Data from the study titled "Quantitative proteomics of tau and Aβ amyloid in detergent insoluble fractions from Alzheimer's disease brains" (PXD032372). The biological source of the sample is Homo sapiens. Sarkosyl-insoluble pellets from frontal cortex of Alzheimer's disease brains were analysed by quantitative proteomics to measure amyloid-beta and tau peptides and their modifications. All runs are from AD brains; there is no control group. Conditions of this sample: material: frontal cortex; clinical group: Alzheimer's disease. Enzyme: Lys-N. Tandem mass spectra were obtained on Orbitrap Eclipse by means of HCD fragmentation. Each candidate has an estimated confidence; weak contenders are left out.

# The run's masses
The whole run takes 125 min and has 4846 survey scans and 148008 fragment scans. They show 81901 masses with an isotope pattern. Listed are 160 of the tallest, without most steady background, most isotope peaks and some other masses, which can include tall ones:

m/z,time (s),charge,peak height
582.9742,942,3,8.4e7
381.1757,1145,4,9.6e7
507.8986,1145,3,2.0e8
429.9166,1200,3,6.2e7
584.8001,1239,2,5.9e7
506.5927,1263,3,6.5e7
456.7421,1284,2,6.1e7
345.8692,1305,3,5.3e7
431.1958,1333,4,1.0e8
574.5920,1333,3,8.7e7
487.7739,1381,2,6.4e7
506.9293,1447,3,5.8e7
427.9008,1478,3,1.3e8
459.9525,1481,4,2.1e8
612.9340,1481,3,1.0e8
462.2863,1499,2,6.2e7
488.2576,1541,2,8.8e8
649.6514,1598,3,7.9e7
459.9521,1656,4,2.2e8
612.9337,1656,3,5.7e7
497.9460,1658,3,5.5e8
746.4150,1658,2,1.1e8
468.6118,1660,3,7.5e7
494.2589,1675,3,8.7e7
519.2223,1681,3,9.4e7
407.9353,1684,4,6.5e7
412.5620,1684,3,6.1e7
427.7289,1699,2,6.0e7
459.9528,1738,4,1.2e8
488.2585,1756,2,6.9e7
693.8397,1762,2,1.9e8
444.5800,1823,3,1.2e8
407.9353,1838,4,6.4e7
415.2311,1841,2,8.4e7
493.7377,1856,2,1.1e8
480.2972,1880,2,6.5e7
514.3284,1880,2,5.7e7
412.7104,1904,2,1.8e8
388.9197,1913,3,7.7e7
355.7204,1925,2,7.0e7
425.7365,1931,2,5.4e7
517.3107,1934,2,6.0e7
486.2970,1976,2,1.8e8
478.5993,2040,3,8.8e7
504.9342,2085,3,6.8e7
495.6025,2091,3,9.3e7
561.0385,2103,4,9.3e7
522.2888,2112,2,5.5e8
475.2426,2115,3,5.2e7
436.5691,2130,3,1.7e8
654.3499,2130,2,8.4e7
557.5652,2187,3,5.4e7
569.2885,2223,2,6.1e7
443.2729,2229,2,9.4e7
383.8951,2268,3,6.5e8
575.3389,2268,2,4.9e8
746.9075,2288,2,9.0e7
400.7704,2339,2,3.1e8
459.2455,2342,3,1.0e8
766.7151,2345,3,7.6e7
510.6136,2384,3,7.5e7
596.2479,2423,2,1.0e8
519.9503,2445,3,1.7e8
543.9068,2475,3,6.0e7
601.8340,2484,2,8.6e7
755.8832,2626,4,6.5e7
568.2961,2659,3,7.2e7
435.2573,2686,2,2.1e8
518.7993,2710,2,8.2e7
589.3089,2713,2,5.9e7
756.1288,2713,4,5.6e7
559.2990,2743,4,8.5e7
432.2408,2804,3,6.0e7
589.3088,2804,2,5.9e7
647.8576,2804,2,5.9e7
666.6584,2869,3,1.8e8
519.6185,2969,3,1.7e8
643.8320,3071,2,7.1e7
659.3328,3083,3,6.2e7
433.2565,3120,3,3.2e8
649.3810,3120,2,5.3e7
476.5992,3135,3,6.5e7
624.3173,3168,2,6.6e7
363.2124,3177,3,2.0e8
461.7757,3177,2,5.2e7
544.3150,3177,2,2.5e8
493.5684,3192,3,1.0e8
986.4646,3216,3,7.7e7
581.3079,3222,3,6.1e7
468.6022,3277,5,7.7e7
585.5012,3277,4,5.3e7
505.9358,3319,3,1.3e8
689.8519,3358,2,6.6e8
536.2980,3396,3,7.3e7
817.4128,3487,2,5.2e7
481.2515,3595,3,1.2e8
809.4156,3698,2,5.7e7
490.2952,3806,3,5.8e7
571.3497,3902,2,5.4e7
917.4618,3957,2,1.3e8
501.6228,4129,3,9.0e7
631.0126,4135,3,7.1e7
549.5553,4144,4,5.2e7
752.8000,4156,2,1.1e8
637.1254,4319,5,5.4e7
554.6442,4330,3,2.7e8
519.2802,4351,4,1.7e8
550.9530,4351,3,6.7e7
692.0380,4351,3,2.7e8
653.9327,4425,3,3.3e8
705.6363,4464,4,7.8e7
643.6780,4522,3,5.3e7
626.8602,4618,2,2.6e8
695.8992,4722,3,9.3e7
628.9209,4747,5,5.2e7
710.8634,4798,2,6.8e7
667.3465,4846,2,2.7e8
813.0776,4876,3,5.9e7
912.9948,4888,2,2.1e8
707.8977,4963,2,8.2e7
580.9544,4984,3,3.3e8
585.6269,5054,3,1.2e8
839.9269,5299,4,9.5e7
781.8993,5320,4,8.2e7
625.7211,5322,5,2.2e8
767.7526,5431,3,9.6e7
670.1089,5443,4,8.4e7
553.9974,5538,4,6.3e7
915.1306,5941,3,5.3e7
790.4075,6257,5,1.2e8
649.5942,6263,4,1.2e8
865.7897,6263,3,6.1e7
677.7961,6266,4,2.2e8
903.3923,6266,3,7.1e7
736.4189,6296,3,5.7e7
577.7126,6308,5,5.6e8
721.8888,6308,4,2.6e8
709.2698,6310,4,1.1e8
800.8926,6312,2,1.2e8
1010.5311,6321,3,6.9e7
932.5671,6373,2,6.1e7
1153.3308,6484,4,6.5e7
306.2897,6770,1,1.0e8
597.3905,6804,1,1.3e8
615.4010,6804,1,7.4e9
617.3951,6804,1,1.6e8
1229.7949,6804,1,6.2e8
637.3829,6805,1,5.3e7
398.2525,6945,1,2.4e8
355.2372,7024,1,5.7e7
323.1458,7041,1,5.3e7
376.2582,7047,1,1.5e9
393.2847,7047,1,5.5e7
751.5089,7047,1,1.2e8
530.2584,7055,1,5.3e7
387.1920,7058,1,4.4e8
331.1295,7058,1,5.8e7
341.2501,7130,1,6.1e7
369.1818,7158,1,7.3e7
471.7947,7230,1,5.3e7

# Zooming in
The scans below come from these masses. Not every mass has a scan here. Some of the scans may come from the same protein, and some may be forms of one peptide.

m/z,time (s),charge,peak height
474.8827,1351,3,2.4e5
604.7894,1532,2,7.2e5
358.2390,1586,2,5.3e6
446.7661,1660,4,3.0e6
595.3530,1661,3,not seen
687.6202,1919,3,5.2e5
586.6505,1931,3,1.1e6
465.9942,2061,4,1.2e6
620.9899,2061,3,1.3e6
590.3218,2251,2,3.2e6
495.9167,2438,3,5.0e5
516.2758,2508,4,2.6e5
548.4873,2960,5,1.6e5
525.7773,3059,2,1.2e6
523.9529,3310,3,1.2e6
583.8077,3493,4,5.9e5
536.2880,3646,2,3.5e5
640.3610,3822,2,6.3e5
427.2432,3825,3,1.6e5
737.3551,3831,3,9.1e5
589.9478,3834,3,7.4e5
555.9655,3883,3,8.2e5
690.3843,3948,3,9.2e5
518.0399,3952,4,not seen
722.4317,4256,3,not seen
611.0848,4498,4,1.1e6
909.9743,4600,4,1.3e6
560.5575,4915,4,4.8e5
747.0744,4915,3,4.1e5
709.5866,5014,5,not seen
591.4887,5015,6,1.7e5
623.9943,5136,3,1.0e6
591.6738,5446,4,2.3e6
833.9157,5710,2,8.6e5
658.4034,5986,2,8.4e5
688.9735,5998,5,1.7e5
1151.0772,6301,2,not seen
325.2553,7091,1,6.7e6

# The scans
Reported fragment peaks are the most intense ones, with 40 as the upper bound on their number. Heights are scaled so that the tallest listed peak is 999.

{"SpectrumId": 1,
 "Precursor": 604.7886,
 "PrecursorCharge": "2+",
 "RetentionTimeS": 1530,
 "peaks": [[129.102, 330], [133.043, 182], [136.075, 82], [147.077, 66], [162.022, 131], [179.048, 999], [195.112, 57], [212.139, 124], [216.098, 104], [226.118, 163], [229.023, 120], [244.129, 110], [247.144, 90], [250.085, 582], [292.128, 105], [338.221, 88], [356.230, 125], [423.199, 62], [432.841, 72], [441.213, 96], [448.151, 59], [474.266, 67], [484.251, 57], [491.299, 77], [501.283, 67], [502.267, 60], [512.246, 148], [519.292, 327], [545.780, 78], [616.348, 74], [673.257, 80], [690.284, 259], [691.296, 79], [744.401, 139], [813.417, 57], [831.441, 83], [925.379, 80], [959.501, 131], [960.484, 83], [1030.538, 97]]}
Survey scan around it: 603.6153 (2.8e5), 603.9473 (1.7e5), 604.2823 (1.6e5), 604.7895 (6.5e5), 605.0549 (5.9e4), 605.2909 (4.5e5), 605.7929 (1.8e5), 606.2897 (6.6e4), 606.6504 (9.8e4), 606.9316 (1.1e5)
Possible sequences:
1. KVQYPQSQAC(cam) [99%]
Assignments:
mz,ion
179.048,y1+
250.085,y2+
690.284,y6+
356.230,b3+
519.292,b4+
616.348,b5+
744.401,b6+
831.441,b7+
959.501,b8+
1030.538,b9+
448.151,y4-NH3+
673.257,y6-NH3+
338.221,b3-H2O+
501.283,b4-H2O+
502.267,b4-NH3+
813.417,b7-H2O+
491.299,a4+
216.098,int QS
226.118,int PQ
292.128,int QY
441.213,int PQSQ
512.246,int PQSQA
133.043,immonium C(cam)
136.075,immonium Y

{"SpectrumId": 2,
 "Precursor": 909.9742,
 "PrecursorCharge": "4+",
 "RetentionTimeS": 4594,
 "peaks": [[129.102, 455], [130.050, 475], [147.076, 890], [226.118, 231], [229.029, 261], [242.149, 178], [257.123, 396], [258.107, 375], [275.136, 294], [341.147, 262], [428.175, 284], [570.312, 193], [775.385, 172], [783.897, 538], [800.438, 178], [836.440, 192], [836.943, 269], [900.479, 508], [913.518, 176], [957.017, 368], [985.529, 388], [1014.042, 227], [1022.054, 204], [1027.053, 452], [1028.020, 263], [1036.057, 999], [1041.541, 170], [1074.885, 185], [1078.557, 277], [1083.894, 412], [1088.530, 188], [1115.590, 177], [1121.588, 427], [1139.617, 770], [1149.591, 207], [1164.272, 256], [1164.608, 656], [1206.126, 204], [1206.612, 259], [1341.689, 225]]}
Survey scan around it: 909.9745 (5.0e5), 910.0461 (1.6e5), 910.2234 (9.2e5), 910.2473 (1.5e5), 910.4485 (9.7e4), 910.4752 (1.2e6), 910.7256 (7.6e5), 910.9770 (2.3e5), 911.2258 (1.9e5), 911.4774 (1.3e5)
Possible sequences:
1. KITQC(cam)SVEIQRTLNQLGTPQDSPELRQQLQQ [90%]
Assignments:
mz,ion
147.076,y1+
275.136,y2+
800.438,y6+
913.518,y7+
1139.617,y9+
570.312,y9++
1341.689,y11+
783.897,y13++
836.440,b14++
900.479,b15++
957.017,b16++
985.529,b17++
1036.057,b18++
1206.126,b21++
1083.894,b28+++
1121.588,b29+++
1164.272,b30+++
130.050,y1-NH3+
257.123,y2-H2O+
258.107,y2-NH3+
775.385,y13-NH3++
1041.541,b9-H2O+
1027.053,b18-H2O++
226.118,int PQ
242.149,int IQ
341.147,int PQD
428.175,int PQDS
836.943,b14++ iso1
1164.608,b30+++ iso1

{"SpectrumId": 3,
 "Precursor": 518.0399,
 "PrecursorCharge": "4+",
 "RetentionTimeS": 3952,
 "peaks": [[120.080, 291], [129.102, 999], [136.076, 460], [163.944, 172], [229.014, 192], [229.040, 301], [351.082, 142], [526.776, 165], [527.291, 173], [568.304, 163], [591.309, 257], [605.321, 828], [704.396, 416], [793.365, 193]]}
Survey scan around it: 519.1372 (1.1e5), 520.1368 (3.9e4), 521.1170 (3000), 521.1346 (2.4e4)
Possible sequences:
1. KFLSDPQVHTVLVERSTL [60%]
2. another sequence or form [40%]
Assignments:
mz,ion
605.321,y5+
704.396,y6+
591.309,b5+
526.776,b9++
568.304,b10-H2O++
120.080,immonium F

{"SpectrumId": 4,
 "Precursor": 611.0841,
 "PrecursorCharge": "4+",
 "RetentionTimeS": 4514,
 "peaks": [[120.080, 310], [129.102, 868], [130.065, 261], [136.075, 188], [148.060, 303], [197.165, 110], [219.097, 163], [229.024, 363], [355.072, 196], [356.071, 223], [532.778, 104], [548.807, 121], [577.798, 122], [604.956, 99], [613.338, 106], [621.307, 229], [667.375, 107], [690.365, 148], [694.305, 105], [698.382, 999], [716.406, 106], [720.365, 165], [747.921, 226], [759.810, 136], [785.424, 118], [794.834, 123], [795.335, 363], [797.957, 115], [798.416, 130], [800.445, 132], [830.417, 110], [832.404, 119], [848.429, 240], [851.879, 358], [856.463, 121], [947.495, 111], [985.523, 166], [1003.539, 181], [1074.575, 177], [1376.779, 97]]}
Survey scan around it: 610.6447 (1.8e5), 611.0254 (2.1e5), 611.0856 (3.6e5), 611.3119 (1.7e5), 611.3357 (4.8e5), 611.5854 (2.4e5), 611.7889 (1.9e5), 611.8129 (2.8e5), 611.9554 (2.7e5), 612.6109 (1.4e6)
Possible sequences:
1. KLLQDVRQDLADVVQVC(cam)EGKK [90%]
Assignments:
mz,ion
621.307,y5+
720.365,y6+
848.429,y7+
947.495,y8+
548.807,b9++
698.382,b12++
747.921,b13++
129.102,y1-H2O+
830.417,y7-H2O+

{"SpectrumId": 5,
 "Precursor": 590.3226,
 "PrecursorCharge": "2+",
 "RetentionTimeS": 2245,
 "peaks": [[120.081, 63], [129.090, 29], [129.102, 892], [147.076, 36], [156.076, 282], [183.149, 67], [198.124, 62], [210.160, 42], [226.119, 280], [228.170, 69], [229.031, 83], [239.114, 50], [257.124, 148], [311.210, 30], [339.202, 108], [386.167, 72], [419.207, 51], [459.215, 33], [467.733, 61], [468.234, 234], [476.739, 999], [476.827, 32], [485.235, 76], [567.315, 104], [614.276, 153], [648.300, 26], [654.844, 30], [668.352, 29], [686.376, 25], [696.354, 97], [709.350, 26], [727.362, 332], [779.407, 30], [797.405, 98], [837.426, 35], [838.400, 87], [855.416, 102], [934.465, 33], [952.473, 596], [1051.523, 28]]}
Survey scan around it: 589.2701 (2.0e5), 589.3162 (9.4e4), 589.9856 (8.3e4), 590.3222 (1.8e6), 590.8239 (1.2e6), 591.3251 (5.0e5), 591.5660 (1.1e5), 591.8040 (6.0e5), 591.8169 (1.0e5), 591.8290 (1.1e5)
Possible sequences:
1. KVPQIEVETH [99%]
Assignments:
mz,ion
156.076,y1+
257.124,y2+
386.167,y3+
485.235,y4+
614.276,y5+
727.362,y6+
855.416,y7+
952.473,y8+
476.739,y8++
228.170,b2+
239.114,y2-H2O+
709.350,y6-H2O+
838.400,y7-NH3+
419.207,y7-H2O++
934.465,y8-H2O+
467.733,y8-H2O++
210.160,b2-H2O+
339.202,b6-H2O++
198.124,int PQ-CO
226.119,int PQ
567.315,int PQIEV
696.354,int PQIEVE

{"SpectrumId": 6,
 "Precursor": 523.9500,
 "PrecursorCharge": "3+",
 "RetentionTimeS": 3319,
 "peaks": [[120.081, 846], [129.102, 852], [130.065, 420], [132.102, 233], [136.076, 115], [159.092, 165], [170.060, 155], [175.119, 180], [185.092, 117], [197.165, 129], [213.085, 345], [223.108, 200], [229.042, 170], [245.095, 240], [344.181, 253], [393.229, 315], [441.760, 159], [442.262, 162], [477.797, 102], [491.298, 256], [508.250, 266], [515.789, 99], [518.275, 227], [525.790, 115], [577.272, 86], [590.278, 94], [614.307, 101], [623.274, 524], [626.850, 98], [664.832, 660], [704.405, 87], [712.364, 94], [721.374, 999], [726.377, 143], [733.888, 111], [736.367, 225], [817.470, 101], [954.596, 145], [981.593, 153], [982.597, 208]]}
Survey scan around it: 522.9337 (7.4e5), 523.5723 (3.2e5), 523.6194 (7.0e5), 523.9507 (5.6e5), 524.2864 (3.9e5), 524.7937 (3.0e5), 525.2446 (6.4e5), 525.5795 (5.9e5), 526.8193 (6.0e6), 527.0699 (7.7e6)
Possible sequences:
1. KITRTSFLDDAFR [99%]
Assignments:
mz,ion
175.119,y1+
393.229,y3+
508.250,y4+
623.274,y5+
736.367,y6+
614.307,y10++
664.832,y11++
721.374,y12++
712.364,y12-H2O++
817.470,b7-NH3+
518.275,prec-NH3+++
120.081,immonium F

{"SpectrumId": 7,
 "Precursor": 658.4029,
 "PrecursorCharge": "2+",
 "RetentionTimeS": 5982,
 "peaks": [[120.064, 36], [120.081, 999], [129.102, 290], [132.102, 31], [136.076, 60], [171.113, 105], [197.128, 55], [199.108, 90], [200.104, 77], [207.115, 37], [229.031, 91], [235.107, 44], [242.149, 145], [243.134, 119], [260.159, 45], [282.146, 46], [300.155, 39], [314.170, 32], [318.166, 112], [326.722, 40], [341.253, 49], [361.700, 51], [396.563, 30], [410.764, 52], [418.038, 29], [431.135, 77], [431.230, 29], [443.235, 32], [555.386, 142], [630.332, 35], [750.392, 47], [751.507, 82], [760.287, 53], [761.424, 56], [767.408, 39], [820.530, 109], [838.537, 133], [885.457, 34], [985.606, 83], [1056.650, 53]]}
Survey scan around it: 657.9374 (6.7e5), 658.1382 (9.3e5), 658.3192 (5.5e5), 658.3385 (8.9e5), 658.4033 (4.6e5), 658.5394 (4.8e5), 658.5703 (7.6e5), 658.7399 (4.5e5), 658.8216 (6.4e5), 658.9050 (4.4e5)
Possible sequences:
1. KLVTLPVSFAQL [99%]
Assignments:
mz,ion
132.102,y1+
260.159,y2+
761.424,y7+
341.253,b3+
555.386,b5+
326.722,b6++
751.507,b7+
838.537,b8+
985.606,b9+
1056.650,b10+
242.149,y2-H2O+
243.134,y2-NH3+
314.170,y3-NH3+
820.530,b8-H2O+
410.764,b8-H2O++
197.128,int PV
200.104,int AQ
235.107,int SF
431.230,int PVSF
120.081,immonium F

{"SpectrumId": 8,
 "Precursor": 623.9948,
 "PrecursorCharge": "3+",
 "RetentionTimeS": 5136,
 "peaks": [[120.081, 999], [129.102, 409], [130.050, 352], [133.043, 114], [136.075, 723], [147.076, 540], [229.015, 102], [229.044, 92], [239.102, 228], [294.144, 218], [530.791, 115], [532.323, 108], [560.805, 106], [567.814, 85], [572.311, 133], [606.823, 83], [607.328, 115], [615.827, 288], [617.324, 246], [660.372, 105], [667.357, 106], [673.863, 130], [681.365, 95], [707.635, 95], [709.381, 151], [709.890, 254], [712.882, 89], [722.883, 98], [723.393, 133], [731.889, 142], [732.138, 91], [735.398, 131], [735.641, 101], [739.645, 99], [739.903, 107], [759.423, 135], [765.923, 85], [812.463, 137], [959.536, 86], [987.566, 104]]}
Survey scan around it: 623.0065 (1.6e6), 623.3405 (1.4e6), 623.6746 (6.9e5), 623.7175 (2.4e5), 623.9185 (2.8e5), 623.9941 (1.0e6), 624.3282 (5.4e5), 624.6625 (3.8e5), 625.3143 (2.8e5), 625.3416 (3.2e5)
Possible sequences:
1. KDRLVAEFTTSLTNFQ [90%]
Assignments:
mz,ion
147.076,y1+
294.144,y2+
812.463,b7+
959.536,b8+
530.791,b9++
681.365,b12++
731.889,b13++
130.050,y1-NH3+
572.311,b10-H2O++
615.827,b11-H2O++
722.883,b13-H2O++
723.393,b13-NH3++
120.081,immonium F

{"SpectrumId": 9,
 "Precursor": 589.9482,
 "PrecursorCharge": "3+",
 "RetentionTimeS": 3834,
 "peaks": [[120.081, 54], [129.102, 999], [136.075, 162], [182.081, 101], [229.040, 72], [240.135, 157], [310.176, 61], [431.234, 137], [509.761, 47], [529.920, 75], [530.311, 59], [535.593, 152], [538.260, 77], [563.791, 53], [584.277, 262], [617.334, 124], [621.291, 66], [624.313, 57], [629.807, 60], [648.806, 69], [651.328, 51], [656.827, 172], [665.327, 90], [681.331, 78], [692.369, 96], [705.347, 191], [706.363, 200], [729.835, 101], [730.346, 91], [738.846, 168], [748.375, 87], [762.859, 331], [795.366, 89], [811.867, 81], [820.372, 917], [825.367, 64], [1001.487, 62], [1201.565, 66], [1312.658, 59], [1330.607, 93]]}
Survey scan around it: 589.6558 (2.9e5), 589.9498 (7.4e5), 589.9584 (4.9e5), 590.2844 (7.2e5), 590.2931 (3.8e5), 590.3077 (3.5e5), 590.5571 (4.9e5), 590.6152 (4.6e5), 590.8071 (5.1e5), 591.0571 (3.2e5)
Possible sequences:
1. KDDIDRMVQEAERY [99%]
Assignments:
mz,ion
182.081,y1+
538.260,y4+
795.366,y6+
648.806,y10++
705.347,y11++
762.859,y12++
820.372,y13++
811.867,y13-NH3++
584.277,prec-NH3+++
136.075,immonium Y

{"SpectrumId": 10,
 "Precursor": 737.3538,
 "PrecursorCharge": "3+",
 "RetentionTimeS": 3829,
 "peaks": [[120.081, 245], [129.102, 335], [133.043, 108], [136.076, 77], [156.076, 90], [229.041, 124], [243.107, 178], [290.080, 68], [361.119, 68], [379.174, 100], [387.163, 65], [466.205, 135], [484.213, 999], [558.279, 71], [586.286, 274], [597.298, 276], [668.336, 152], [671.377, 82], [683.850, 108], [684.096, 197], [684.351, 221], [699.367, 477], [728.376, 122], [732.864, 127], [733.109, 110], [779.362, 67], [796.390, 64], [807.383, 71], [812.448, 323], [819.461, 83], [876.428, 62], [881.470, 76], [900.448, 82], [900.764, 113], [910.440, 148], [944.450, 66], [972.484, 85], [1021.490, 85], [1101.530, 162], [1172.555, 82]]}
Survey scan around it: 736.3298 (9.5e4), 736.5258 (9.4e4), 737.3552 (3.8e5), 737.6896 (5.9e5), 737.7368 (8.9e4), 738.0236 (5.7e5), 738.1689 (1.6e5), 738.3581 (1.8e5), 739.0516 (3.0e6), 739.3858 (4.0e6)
Possible sequences:
1. KDDGGIIIC(cam)EAQNQALPSGHS [99%]
Assignments:
mz,ion
243.107,y2+
387.163,y4+
484.213,y5+
597.298,y6+
668.336,y7+
796.390,y8+
910.440,y9+
586.286,b6+
699.367,b7+
812.448,b8+
972.484,b9+
1101.530,b10+
1172.555,b11+
807.383,b15++
466.205,y5-H2O+
779.362,y8-NH3+
290.080,int C(cam)E
361.119,int C(cam)EA
379.174,int PSGH
133.043,immonium C(cam)

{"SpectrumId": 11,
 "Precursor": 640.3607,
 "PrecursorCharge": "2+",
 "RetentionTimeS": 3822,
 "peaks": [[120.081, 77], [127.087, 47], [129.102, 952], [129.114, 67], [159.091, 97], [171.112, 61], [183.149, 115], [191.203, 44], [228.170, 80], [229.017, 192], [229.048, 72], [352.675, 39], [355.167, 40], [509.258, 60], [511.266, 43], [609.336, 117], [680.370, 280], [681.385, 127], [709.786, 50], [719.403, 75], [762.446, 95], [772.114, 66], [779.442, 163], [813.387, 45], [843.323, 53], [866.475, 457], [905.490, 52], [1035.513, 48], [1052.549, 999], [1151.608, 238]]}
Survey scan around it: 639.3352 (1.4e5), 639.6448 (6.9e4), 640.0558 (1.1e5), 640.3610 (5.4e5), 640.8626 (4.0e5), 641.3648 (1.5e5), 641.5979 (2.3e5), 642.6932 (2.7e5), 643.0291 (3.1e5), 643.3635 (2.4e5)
Possible sequences:
1. KVWSVASTVRF [99%]
Assignments:
mz,ion
609.336,y5+
680.370,y6+
779.442,y7+
866.475,y8+
1052.549,y9+
1151.608,y10+
228.170,b2+
1035.513,y9-NH3+
171.112,int VA
120.081,immonium F
129.114,immonium R
159.091,immonium W

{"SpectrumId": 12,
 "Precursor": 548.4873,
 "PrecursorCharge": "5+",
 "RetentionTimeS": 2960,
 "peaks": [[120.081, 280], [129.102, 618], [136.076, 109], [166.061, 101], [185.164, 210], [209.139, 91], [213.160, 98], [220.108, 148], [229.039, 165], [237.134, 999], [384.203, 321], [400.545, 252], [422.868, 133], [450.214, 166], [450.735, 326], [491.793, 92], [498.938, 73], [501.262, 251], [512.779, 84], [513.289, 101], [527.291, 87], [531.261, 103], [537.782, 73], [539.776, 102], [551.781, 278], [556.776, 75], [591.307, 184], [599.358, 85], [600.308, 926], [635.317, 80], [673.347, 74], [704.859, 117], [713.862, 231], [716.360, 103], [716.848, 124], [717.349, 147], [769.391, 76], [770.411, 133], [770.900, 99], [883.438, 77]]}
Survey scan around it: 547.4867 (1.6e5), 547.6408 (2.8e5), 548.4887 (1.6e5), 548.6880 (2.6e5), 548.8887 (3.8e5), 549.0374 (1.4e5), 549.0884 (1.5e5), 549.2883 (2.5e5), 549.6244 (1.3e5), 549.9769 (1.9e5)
Possible sequences:
1. KETDKYIKEFGSLPTTPSEQRQR [60%]
2. another sequence or form [40%]
Assignments:
mz,ion
450.735,y7++
501.262,y8++
551.781,y9++
600.308,y10++
400.545,y10+++
713.862,b12++
770.411,b13++
883.438,y7-NH3+
591.307,y10-H2O++
704.859,b12-H2O++
120.081,immonium F
136.076,immonium Y

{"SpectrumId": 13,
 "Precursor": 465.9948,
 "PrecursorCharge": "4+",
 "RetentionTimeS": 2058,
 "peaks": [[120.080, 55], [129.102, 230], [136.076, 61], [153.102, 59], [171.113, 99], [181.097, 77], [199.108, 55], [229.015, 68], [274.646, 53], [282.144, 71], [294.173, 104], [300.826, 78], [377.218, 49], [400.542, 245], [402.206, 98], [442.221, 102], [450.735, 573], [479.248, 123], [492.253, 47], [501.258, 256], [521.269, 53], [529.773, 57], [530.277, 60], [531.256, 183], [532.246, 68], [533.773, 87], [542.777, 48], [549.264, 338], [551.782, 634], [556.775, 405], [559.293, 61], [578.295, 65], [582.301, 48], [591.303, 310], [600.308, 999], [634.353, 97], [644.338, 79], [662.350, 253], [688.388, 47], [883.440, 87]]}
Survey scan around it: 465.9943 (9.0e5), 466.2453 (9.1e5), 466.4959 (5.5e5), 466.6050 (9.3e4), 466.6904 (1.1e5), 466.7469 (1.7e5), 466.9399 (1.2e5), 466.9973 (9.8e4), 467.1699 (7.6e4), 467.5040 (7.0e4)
Possible sequences:
1. KEFGSLPTTPSEQRQR [99%]
Assignments:
mz,ion
294.173,y4++
402.206,y6++
450.735,y7++
300.826,y7+++
501.258,y8++
551.782,y9++
600.308,y10++
400.542,y10+++
578.295,y15+++
549.264,b5+
662.350,b6+
529.773,b10++
883.440,y7-NH3+
442.221,y7-NH3++
492.253,y8-H2O++
542.777,y9-H2O++
591.303,y10-H2O++
531.256,b5-H2O+
644.338,b6-H2O+
521.269,b10-NH3++
377.218,a3+
634.353,a6+
171.113,int PT-CO
181.097,int PT-H2O
199.108,int PT
120.080,immonium F
530.277,b10++ iso1

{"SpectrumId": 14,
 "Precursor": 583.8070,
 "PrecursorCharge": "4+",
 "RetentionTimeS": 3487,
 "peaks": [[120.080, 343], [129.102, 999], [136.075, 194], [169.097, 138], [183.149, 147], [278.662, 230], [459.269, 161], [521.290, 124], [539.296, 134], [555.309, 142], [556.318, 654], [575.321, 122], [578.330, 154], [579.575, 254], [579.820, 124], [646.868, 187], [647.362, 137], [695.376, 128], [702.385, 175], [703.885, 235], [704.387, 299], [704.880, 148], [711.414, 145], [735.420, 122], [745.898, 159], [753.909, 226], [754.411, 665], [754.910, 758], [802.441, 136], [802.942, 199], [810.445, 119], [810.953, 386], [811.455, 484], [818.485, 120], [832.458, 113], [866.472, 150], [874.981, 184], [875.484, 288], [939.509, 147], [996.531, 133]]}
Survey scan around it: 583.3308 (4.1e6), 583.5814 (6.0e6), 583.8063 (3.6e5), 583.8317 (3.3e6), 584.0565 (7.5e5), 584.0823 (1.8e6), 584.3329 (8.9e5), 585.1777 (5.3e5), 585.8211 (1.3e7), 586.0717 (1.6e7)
Possible sequences:
1. KVHSAVITVPAYFNDSQRQAT [60%]
2. another sequence or form [40%]
Assignments:
mz,ion
818.485,b8-H2O+
120.080,immonium F
136.075,immonium Y

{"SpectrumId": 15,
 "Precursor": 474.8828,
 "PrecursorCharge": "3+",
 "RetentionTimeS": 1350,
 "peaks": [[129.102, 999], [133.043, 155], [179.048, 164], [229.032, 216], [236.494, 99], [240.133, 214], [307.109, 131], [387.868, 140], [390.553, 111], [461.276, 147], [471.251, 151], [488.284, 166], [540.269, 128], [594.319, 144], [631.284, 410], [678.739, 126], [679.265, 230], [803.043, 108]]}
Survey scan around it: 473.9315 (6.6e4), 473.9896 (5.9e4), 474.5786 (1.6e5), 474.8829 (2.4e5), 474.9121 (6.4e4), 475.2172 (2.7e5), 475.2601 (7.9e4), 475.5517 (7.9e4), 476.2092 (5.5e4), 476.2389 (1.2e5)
Possible sequences:
1. KVAGDC(cam)LDEKQC(cam) [90%]
Assignments:
mz,ion
179.048,y1+
307.109,y2+
679.265,y5+
471.251,b5+
631.284,b6+
133.043,immonium C(cam)

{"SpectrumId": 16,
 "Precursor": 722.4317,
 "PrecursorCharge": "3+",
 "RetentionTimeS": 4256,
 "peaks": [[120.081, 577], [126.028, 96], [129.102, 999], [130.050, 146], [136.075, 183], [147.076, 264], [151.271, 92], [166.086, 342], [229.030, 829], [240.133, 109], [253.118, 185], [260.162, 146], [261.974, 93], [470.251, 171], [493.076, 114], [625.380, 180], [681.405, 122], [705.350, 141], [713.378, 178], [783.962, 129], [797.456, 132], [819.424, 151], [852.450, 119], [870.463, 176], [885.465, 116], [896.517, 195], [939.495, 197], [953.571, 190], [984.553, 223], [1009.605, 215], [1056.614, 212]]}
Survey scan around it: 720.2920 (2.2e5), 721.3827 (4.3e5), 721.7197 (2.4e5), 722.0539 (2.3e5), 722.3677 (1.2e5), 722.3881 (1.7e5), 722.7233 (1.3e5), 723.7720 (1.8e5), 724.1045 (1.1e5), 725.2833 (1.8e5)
Possible sequences:
1. KGQIQEIVLVGGSTRIPKIQ via the M+1 peak [90%]
Assignments:
mz,ion
147.076,y1+
260.162,y2+
1056.614,y10+
797.456,b7+
896.517,b8+
1009.605,b9+
783.962,b15++
130.050,y1-NH3+

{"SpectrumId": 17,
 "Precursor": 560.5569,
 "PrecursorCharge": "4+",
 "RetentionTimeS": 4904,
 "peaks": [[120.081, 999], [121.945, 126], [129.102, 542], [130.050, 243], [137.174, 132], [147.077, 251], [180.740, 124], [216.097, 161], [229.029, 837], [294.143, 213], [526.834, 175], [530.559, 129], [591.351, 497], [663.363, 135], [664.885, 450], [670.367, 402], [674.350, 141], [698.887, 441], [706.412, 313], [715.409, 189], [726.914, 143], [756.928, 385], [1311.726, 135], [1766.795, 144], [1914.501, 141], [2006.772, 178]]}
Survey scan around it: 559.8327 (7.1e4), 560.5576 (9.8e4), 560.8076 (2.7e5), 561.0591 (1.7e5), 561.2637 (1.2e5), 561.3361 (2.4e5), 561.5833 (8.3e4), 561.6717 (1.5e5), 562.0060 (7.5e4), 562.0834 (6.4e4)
Relative to scan 8, the neutral mass is about 369.24 Da heavier. Recurring here: that scan's y1+ and y2+. Shifted by that mass, divided by the ion's charge: that scan's b9++ to 715.409 (b12++ here).
Possible sequences:
1. KIQKDRLVAEFTTSLTNFQ [90%]
Assignments:
mz,ion
147.077,y1+
294.143,y2+
526.834,b9++
591.351,b10++
664.885,b11++
715.409,b12++
130.050,y1-NH3+
1311.726,b11-NH3+
756.928,b13-H2O++
216.097,int TN
120.081,immonium F

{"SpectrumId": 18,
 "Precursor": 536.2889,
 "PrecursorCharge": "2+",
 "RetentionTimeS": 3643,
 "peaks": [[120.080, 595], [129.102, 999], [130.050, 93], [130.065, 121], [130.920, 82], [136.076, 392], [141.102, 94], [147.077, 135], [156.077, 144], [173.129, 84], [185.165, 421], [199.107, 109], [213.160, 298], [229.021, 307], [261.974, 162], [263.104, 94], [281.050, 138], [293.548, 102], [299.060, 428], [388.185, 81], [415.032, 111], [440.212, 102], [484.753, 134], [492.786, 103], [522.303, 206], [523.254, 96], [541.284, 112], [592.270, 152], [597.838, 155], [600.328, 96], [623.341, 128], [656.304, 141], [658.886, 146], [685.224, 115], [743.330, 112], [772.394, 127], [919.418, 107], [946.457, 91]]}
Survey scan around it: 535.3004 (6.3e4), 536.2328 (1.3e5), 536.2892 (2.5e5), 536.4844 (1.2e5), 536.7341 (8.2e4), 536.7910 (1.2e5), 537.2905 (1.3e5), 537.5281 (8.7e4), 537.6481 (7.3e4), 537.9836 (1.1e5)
Possible sequences: no confident match

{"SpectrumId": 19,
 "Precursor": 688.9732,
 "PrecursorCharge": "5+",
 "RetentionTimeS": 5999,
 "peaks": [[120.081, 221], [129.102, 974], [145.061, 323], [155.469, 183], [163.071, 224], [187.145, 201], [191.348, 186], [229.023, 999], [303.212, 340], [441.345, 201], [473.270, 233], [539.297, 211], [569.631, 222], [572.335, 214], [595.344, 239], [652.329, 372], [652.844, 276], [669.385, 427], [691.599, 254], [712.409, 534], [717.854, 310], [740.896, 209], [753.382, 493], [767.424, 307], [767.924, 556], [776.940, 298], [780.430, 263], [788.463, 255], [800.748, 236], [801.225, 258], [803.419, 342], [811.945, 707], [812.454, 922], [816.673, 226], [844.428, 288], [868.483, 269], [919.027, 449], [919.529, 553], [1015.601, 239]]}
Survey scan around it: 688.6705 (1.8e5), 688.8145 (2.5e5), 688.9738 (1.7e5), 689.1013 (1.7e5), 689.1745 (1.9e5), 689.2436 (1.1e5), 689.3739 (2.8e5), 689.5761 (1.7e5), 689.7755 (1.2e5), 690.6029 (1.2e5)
Possible sequences:
1. KGGGVNEFGKTDLMAVTLAQSLAHNIGIISDKR [90%]
Assignments:
mz,ion
303.212,y2+
788.463,y7+
1015.601,y9+
712.409,y13++
811.945,y15++
868.483,y16++
919.027,y17++
652.329,b13++
717.854,b14++
753.382,b15++
767.424,y14-H2O++
767.924,y14-NH3++
844.428,b17-H2O++
120.081,immonium F
812.454,y15++ iso1
919.529,y17++ iso1

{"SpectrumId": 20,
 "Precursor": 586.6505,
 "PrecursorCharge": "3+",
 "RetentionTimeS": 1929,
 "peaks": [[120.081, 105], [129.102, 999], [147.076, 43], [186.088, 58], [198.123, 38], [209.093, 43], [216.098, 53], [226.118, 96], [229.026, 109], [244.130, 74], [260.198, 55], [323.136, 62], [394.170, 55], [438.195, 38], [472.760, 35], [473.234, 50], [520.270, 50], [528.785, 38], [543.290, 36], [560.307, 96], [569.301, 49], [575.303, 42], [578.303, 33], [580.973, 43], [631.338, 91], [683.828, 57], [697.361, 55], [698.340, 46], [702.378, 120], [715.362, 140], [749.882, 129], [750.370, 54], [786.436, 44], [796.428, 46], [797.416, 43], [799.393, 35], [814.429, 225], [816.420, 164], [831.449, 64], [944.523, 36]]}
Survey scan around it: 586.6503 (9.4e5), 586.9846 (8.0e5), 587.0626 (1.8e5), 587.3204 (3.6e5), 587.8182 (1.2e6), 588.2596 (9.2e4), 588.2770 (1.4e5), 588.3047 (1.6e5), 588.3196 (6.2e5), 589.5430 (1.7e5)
Possible sequences:
1. KSQELEVKNAAANDKL [99%]
Assignments:
mz,ion
260.198,y2+
560.307,y5+
631.338,y6+
702.378,y7+
816.420,y8+
944.523,y9+
472.760,y9++
473.234,b4+
715.362,b6+
814.429,b7+
528.785,b9++
749.882,b14++
799.393,y8-NH3+
578.303,y11-NH3++
198.123,b2-H2O+
569.301,b5-NH3+
697.361,b6-H2O+
698.340,b6-NH3+
796.428,b7-H2O+
797.416,b7-NH3+
520.270,b9-NH3++
786.436,a7+
580.973,prec-NH3+++
186.088,int NA
216.098,int SQ
244.130,int DK

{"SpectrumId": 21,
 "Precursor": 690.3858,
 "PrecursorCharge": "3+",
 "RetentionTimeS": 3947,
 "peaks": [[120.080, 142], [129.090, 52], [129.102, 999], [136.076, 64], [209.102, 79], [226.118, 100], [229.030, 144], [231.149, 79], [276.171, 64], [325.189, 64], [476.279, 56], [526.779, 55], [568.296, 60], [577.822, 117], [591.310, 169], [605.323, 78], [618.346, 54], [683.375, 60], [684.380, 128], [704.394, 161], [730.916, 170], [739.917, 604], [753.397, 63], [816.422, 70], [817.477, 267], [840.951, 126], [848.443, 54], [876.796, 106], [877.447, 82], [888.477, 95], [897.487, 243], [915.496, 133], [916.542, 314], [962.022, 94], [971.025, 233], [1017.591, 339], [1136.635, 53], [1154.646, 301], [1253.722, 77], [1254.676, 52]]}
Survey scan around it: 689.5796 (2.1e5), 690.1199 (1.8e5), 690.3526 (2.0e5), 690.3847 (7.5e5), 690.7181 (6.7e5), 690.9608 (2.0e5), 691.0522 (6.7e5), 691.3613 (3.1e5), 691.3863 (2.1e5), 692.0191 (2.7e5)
Possible sequences:
1. KFLSDPQVHTVLVERSTL [99%]
Assignments:
mz,ion
605.323,y5+
704.394,y6+
817.477,y7+
916.542,y8+
1017.591,y9+
1154.646,y10+
577.822,y10++
1253.722,y11+
739.917,y13++
840.951,y15++
897.487,y16++
971.025,y17++
276.171,b2+
476.279,b4+
591.310,b5+
816.422,b7+
915.496,b8+
526.779,b9++
683.375,b12++
1136.635,y10-H2O+
730.916,y13-H2O++
888.477,y16-H2O++
962.022,y17-H2O++
568.296,b10-H2O++
684.380,prec-H2O+++
226.118,int PQ
325.189,int PQV
120.080,immonium F

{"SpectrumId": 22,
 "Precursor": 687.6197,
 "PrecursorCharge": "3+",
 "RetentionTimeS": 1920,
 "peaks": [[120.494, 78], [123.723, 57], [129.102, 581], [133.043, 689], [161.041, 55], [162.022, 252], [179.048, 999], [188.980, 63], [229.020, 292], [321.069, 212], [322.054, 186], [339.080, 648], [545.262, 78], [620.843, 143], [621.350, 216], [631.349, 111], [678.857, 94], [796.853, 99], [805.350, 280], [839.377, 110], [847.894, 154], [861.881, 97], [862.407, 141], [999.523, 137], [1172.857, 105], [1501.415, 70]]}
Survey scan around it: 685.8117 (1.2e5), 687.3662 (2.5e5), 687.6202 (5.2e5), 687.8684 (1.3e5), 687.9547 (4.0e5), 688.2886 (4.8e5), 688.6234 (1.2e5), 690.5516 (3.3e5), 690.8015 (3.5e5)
Possible sequences:
1. KKC(cam)TLTQDSQC(cam)SDGLC(cam)C(cam) [90%]
Assignments:
mz,ion
179.048,y1+
339.080,y2+
129.102,b2++
631.349,b5+
805.350,b14++
861.881,b15++
321.069,y2-H2O+
796.853,b14-NH3++
133.043,immonium C(cam)

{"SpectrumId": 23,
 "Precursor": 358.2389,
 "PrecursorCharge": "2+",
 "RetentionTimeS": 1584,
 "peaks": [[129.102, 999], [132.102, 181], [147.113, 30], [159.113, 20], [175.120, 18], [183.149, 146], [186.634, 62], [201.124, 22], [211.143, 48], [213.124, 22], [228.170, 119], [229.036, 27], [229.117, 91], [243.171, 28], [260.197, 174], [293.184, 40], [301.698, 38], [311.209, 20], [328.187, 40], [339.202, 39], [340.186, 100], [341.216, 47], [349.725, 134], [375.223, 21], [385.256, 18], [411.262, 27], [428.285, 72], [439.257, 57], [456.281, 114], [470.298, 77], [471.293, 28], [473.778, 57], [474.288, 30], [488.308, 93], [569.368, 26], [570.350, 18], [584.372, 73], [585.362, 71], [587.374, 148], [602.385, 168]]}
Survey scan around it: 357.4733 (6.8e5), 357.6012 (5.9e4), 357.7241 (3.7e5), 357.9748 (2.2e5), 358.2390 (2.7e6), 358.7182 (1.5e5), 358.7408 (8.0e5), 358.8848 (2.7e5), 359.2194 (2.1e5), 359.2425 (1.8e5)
Possible sequences:
1. KVSGVIL [45%]
2. KVISGVL [15%]
3. KLVSGVL [5%]
4. another sequence or form [35%]
The evidence is split between these peptides.
Assignments under the best match:
mz,ion
132.102,y1+
488.308,y5+
587.374,y6+
228.170,b2+
471.293,b5+
584.372,b6+
470.298,y5-H2O+
569.368,y6-H2O+
211.143,b2-NH3+
349.725,prec-NH3++

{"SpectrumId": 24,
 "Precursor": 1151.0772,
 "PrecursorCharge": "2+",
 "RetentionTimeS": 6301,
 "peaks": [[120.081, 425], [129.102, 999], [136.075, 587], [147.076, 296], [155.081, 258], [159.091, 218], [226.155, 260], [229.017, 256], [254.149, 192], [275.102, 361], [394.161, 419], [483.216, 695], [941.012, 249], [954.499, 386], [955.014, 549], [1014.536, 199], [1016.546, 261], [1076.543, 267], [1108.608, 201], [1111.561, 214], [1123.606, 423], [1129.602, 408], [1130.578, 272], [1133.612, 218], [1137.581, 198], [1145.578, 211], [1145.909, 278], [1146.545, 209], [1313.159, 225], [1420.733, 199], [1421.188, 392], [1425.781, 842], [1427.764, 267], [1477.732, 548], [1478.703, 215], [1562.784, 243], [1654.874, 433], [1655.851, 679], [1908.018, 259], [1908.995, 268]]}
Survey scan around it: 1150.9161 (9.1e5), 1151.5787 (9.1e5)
Possible sequences:
1. (ac)-SYTPGVGGDPAQLAQRISSNIQ [60%]
2. another sequence or form [40%]
Assignments:
mz,ion
147.076,y1+
1016.546,y9+
1425.781,y13+
954.499,y19++
394.161,b3+
275.102,b2-H2O+
254.149,int PGV
483.216,int PGVGGD
136.075,immonium Y

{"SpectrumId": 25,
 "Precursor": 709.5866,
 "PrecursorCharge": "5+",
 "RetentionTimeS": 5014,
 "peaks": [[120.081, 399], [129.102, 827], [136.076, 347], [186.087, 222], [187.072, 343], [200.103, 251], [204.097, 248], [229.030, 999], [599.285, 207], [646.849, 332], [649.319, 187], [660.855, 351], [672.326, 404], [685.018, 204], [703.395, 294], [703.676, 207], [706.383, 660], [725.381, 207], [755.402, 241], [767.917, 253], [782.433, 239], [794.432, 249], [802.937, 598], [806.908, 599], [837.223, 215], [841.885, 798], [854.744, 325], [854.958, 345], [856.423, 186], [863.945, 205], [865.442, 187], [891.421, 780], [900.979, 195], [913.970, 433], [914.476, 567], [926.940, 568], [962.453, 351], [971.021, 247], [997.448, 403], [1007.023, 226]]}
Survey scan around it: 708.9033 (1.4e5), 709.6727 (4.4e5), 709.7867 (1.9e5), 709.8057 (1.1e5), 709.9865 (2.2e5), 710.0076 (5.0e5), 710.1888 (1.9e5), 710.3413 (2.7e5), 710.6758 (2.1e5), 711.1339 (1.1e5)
Possible sequences:
1. KPVTGNLRPEEALQALTIYEGKFGRLKDDRE [60%]
2. another sequence or form [40%]
Assignments:
mz,ion
660.855,y11++
725.381,y12++
806.908,y13++
913.970,y15++
646.849,b12++
703.395,b13++
802.937,b15++
914.476,y7-NH3+
794.432,b15-NH3++
120.081,immonium F
136.076,immonium Y

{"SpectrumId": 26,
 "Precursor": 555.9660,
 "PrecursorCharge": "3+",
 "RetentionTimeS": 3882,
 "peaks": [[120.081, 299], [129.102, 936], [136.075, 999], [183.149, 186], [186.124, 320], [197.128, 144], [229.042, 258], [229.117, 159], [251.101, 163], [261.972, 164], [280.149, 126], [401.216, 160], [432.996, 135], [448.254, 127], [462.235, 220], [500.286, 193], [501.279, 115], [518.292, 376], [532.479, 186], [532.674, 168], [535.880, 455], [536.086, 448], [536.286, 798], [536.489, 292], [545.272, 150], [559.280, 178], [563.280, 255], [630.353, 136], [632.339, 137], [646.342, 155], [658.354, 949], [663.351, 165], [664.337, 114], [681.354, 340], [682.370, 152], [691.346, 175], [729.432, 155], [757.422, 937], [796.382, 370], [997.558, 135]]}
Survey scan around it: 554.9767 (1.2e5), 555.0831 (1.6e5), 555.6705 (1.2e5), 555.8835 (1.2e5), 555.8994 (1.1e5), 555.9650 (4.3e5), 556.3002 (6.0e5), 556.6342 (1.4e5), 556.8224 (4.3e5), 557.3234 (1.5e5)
Possible sequences:
1. KEFGPVVIDYGKVQS [99%]
Assignments:
mz,ion
518.292,y5+
681.354,y6+
796.382,y7+
462.235,b4+
559.280,b5+
280.149,b5++
658.354,b6+
757.422,b7+
500.286,y5-H2O+
663.351,y6-H2O+
729.432,a7+
186.124,int GK
197.128,int PV
229.117,int ID
401.216,int FGPV
448.254,int YGKV
120.081,immonium F
136.075,immonium Y

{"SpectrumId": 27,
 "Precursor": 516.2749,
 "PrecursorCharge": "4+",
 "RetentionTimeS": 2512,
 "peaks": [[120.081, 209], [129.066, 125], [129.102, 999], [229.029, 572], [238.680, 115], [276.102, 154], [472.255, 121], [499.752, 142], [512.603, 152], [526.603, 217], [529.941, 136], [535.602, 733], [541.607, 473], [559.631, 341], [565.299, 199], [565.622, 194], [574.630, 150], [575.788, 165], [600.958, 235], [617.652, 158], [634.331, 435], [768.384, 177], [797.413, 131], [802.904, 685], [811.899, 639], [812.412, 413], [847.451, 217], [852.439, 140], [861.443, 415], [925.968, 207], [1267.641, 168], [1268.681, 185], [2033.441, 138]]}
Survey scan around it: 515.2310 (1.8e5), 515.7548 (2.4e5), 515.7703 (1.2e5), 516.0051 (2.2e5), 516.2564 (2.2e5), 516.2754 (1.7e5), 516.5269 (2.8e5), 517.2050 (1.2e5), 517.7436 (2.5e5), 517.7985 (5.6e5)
Possible sequences: no confident match

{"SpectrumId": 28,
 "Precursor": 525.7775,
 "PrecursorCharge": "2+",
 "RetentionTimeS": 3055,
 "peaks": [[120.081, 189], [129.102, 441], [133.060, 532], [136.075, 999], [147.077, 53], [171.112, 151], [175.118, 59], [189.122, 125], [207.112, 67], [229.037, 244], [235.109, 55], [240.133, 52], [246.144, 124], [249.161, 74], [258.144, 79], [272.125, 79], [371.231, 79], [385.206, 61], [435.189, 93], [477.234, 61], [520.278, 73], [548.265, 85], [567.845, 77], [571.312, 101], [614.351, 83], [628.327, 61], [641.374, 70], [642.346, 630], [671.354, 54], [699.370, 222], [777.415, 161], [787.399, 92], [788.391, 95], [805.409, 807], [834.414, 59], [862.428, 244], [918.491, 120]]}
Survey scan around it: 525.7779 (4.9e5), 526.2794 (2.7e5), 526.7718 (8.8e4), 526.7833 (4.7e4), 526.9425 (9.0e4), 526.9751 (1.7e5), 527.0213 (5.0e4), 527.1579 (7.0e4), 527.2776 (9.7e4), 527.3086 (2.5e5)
Possible sequences:
1. KEIAEAYLGG [99%]
Assignments:
mz,ion
133.060,y2+
246.144,y3+
258.144,b2+
371.231,b3+
571.312,b5+
642.346,b6+
805.409,b7+
918.491,b8+
240.133,b2-H2O+
787.399,b7-H2O+
614.351,a6+
777.415,a7+
171.112,int LG
207.112,int AY-CO
235.109,int AY
272.125,int AEA
385.206,int IAEA
435.189,int AEAY
477.234,int EAYL
136.075,immonium Y

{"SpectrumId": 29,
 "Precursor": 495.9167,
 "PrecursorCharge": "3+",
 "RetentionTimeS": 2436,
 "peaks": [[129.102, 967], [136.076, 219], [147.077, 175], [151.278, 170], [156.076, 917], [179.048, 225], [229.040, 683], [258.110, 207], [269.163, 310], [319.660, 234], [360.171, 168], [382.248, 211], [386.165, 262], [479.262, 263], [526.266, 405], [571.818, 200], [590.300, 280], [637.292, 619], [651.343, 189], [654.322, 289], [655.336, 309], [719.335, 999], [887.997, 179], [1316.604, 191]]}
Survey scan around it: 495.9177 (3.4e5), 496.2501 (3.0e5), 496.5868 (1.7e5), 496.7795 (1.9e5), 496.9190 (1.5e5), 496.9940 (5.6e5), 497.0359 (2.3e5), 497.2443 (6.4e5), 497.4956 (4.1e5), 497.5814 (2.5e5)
Possible sequences:
1. KVM(ox)SQEIQEQLH [99%]
Assignments:
mz,ion
156.076,y1+
269.163,y2+
526.266,y4+
654.322,y5+
590.300,b5+
719.335,b6+
360.171,b6++
637.292,y5-NH3+
258.110,int QE

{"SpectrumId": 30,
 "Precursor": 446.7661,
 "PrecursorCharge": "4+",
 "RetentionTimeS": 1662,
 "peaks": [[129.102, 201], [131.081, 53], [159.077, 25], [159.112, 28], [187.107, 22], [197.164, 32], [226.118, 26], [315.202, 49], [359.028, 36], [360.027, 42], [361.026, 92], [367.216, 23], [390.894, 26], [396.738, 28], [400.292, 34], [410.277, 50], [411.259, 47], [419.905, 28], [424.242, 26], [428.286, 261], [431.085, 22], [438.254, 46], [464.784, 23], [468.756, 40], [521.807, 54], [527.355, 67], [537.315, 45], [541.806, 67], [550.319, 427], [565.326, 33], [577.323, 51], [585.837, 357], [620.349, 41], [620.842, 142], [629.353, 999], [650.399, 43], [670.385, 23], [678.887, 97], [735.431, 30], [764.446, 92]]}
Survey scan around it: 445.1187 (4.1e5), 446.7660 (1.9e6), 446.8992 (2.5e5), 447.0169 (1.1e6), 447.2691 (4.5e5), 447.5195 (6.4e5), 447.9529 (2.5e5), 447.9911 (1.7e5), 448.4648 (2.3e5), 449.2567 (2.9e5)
Possible sequences:
1. KSVLVSAGNVKRERIQ [90%]
Assignments:
mz,ion
464.784,y7++
521.807,y8++
550.319,y9++
367.216,y9+++
585.837,y10++
390.894,y10+++
629.353,y11++
419.905,y11+++
678.887,y12++
735.431,y13++
315.202,b3+
428.286,b4+
527.355,b5+
541.806,y9-NH3++
577.323,y10-NH3++
620.349,y11-H2O++
620.842,y11-NH3++
410.277,b4-H2O+
411.259,b4-NH3+
400.292,a4+
131.081,int SA-CO
159.077,int SA
159.112,int SV-CO
187.107,int SV

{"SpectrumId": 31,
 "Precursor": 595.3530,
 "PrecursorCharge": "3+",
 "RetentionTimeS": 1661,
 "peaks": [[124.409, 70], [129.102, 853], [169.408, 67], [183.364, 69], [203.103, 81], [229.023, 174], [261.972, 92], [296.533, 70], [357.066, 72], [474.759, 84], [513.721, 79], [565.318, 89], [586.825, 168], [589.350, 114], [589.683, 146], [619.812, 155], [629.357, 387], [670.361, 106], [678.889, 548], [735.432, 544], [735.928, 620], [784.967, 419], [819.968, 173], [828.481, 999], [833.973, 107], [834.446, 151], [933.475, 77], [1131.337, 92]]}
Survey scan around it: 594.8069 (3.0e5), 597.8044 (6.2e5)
The same neutral mass as scan 30, in a different charge state and at about the same time. Recurring here: scan 30's y11++, y12++ and y13++.
Possible sequences:
1. KSVLVSAGNVKRERIQ [90%]
Assignments:
mz,ion
629.357,y11++
678.889,y12++
735.432,y13++
784.967,y14++
828.481,y15++
819.968,y15-NH3++
589.350,prec-H2O+++
589.683,prec-NH3+++
735.928,y13++ iso1

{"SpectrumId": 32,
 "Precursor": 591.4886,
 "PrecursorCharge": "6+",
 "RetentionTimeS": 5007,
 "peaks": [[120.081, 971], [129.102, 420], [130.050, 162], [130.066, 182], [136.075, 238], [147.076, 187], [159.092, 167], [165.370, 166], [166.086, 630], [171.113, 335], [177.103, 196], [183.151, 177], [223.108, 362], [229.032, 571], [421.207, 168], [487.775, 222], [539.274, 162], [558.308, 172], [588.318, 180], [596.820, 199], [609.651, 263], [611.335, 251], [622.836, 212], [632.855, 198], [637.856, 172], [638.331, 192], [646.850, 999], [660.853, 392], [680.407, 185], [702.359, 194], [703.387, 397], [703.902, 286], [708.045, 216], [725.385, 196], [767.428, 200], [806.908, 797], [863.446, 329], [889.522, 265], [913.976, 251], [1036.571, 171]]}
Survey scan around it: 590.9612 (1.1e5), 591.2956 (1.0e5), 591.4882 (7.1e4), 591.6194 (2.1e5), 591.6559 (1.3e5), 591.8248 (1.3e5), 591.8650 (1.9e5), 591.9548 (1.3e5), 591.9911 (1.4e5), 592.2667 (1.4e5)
Possible sequences:
1. KPVTGNLRPEEALQALTIYEGKFGRLKDDRE [90%]
Assignments:
mz,ion
660.853,y11++
725.385,y12++
806.908,y13++
863.446,y14++
913.976,y15++
609.651,y15+++
611.335,b11++
646.850,b12++
703.387,b13++
767.428,b14++
130.050,y1-H2O+
637.856,b12-H2O++
638.331,b12-NH3++
120.081,immonium F
136.075,immonium Y

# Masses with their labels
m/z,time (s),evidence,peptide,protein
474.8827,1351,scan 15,KVAGDC(cam)LDEKQC(cam),LRRC59
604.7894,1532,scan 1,KVQYPQSQAC(cam),DYNC1H1
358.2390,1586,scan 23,KVSGVIL (only a guess),-
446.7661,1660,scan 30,KSVLVSAGNVKRERIQ,DYNC1H1
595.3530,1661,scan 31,KSVLVSAGNVKRERIQ,DYNC1H1
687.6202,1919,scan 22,KKC(cam)TLTQDSQC(cam)SDGLC(cam)C(cam),ADAM22
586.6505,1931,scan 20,KSQELEVKNAAANDKL,DYNC1H1
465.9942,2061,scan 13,KEFGSLPTTPSEQRQR,STX7
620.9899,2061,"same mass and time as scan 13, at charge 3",KEFGSLPTTPSEQRQR,STX7
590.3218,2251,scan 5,KVPQIEVETH,DYNC1H1
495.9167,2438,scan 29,KVM(ox)SQEIQEQLH,DYNC1H1
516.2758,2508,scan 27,not assigned,-
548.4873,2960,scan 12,KETDKYIKEFGSLPTTPSEQRQR (uncertain),"STX7, if the peptide is right"
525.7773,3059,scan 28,KEIAEAYLGG,HSPA2
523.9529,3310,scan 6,KITRTSFLDDAFR,DYNC1H1
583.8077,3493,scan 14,KVHSAVITVPAYFNDSQRQAT (uncertain),"HSPA2, if the peptide is right"
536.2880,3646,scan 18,not assigned,-
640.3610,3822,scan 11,KVWSVASTVRF,CADM4
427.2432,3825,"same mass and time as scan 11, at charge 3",KVWSVASTVRF,CADM4
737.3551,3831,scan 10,KDDGGIIIC(cam)EAQNQALPSGHS,CADM4
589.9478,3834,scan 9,KDDIDRMVQEAERY,HSPA2
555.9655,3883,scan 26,KEFGPVVIDYGKVQS,DYNC1H1
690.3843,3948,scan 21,KFLSDPQVHTVLVERSTL,DYNC1H1
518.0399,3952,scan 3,KFLSDPQVHTVLVERSTL (uncertain),"DYNC1H1, if the peptide is right"
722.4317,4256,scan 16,KGQIQEIVLVGGSTRIPKIQ via the M+1 peak,HSPA2
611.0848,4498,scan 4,KLLQDVRQDLADVVQVC(cam)EGKK,DYNC1H1
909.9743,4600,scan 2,KITQC(cam)SVEIQRTLNQLGTPQDSPELRQQLQQ,STX7
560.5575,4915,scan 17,KIQKDRLVAEFTTSLTNFQ,STX7
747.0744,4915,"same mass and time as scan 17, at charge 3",KIQKDRLVAEFTTSLTNFQ,STX7
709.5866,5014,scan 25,KPVTGNLRPEEALQALTIYEGKFGRLKDDRE (uncertain),"DYNC1H1, if the peptide is right"
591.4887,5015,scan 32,KPVTGNLRPEEALQALTIYEGKFGRLKDDRE,DYNC1H1
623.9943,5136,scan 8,KDRLVAEFTTSLTNFQ,STX7
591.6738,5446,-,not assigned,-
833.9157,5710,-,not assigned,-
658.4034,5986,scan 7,KLVTLPVSFAQL,LRRC59
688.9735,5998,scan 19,KGGGVNEFGKTDLMAVTLAQSLAHNIGIISDKR,ADAM22
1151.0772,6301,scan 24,(ac)-SYTPGVGGDPAQLAQRISSNIQ (uncertain),"STX7, if the peptide is right"
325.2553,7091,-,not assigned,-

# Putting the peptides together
- Scans 1, 4, 5, 6, 20, 21, 26, 29, 30, 31 and 32: 10 peptides of Cytoplasmic dynein 1 heavy chain 1 (DYNC1H1, Q14204). These scans cover residues 67-84, 624-633, 1100-1114, 1265-1295, 2094-2109, 2551-2560, 3225-3240, 3254-3265, 3608-3620 and 4422-4442 of its 4646 residues. Scans 3 and 25 may belong here too.
- Scans 2, 8, 13 and 17: 4 peptides of Syntaxin-7 (STX7, O15400). These scans cover residues 24-54 and 71-105 of its 261 residues. Scans 12 and 24 may belong here too.
- Scans 7 and 15: 2 peptides of Leucine-rich repeat-containing protein 59 (LRRC59, Q96AG4). These scans cover residues 96-107 and 126-137 of its 307 residues.
- Scans 9, 16 and 28: 3 peptides of Heat shock-related 70 kDa protein 2 (HSPA2, P54652). These scans cover residues 129-138, 331-350 and 515-528 of its 639 residues. Scan 14 may belong here too.
- Scans 10 and 11: 2 peptides of Cell adhesion molecule 4 (CADM4, Q8NFZ8). These scans cover residues 176-186 and 191-211 of its 388 residues.
- Scans 19 and 22: 2 peptides of Disintegrin and metalloproteinase domain-containing protein 22 (ADAM22, Q9P0K1). These scans cover residues 353-385 and 475-491 of its 906 residues.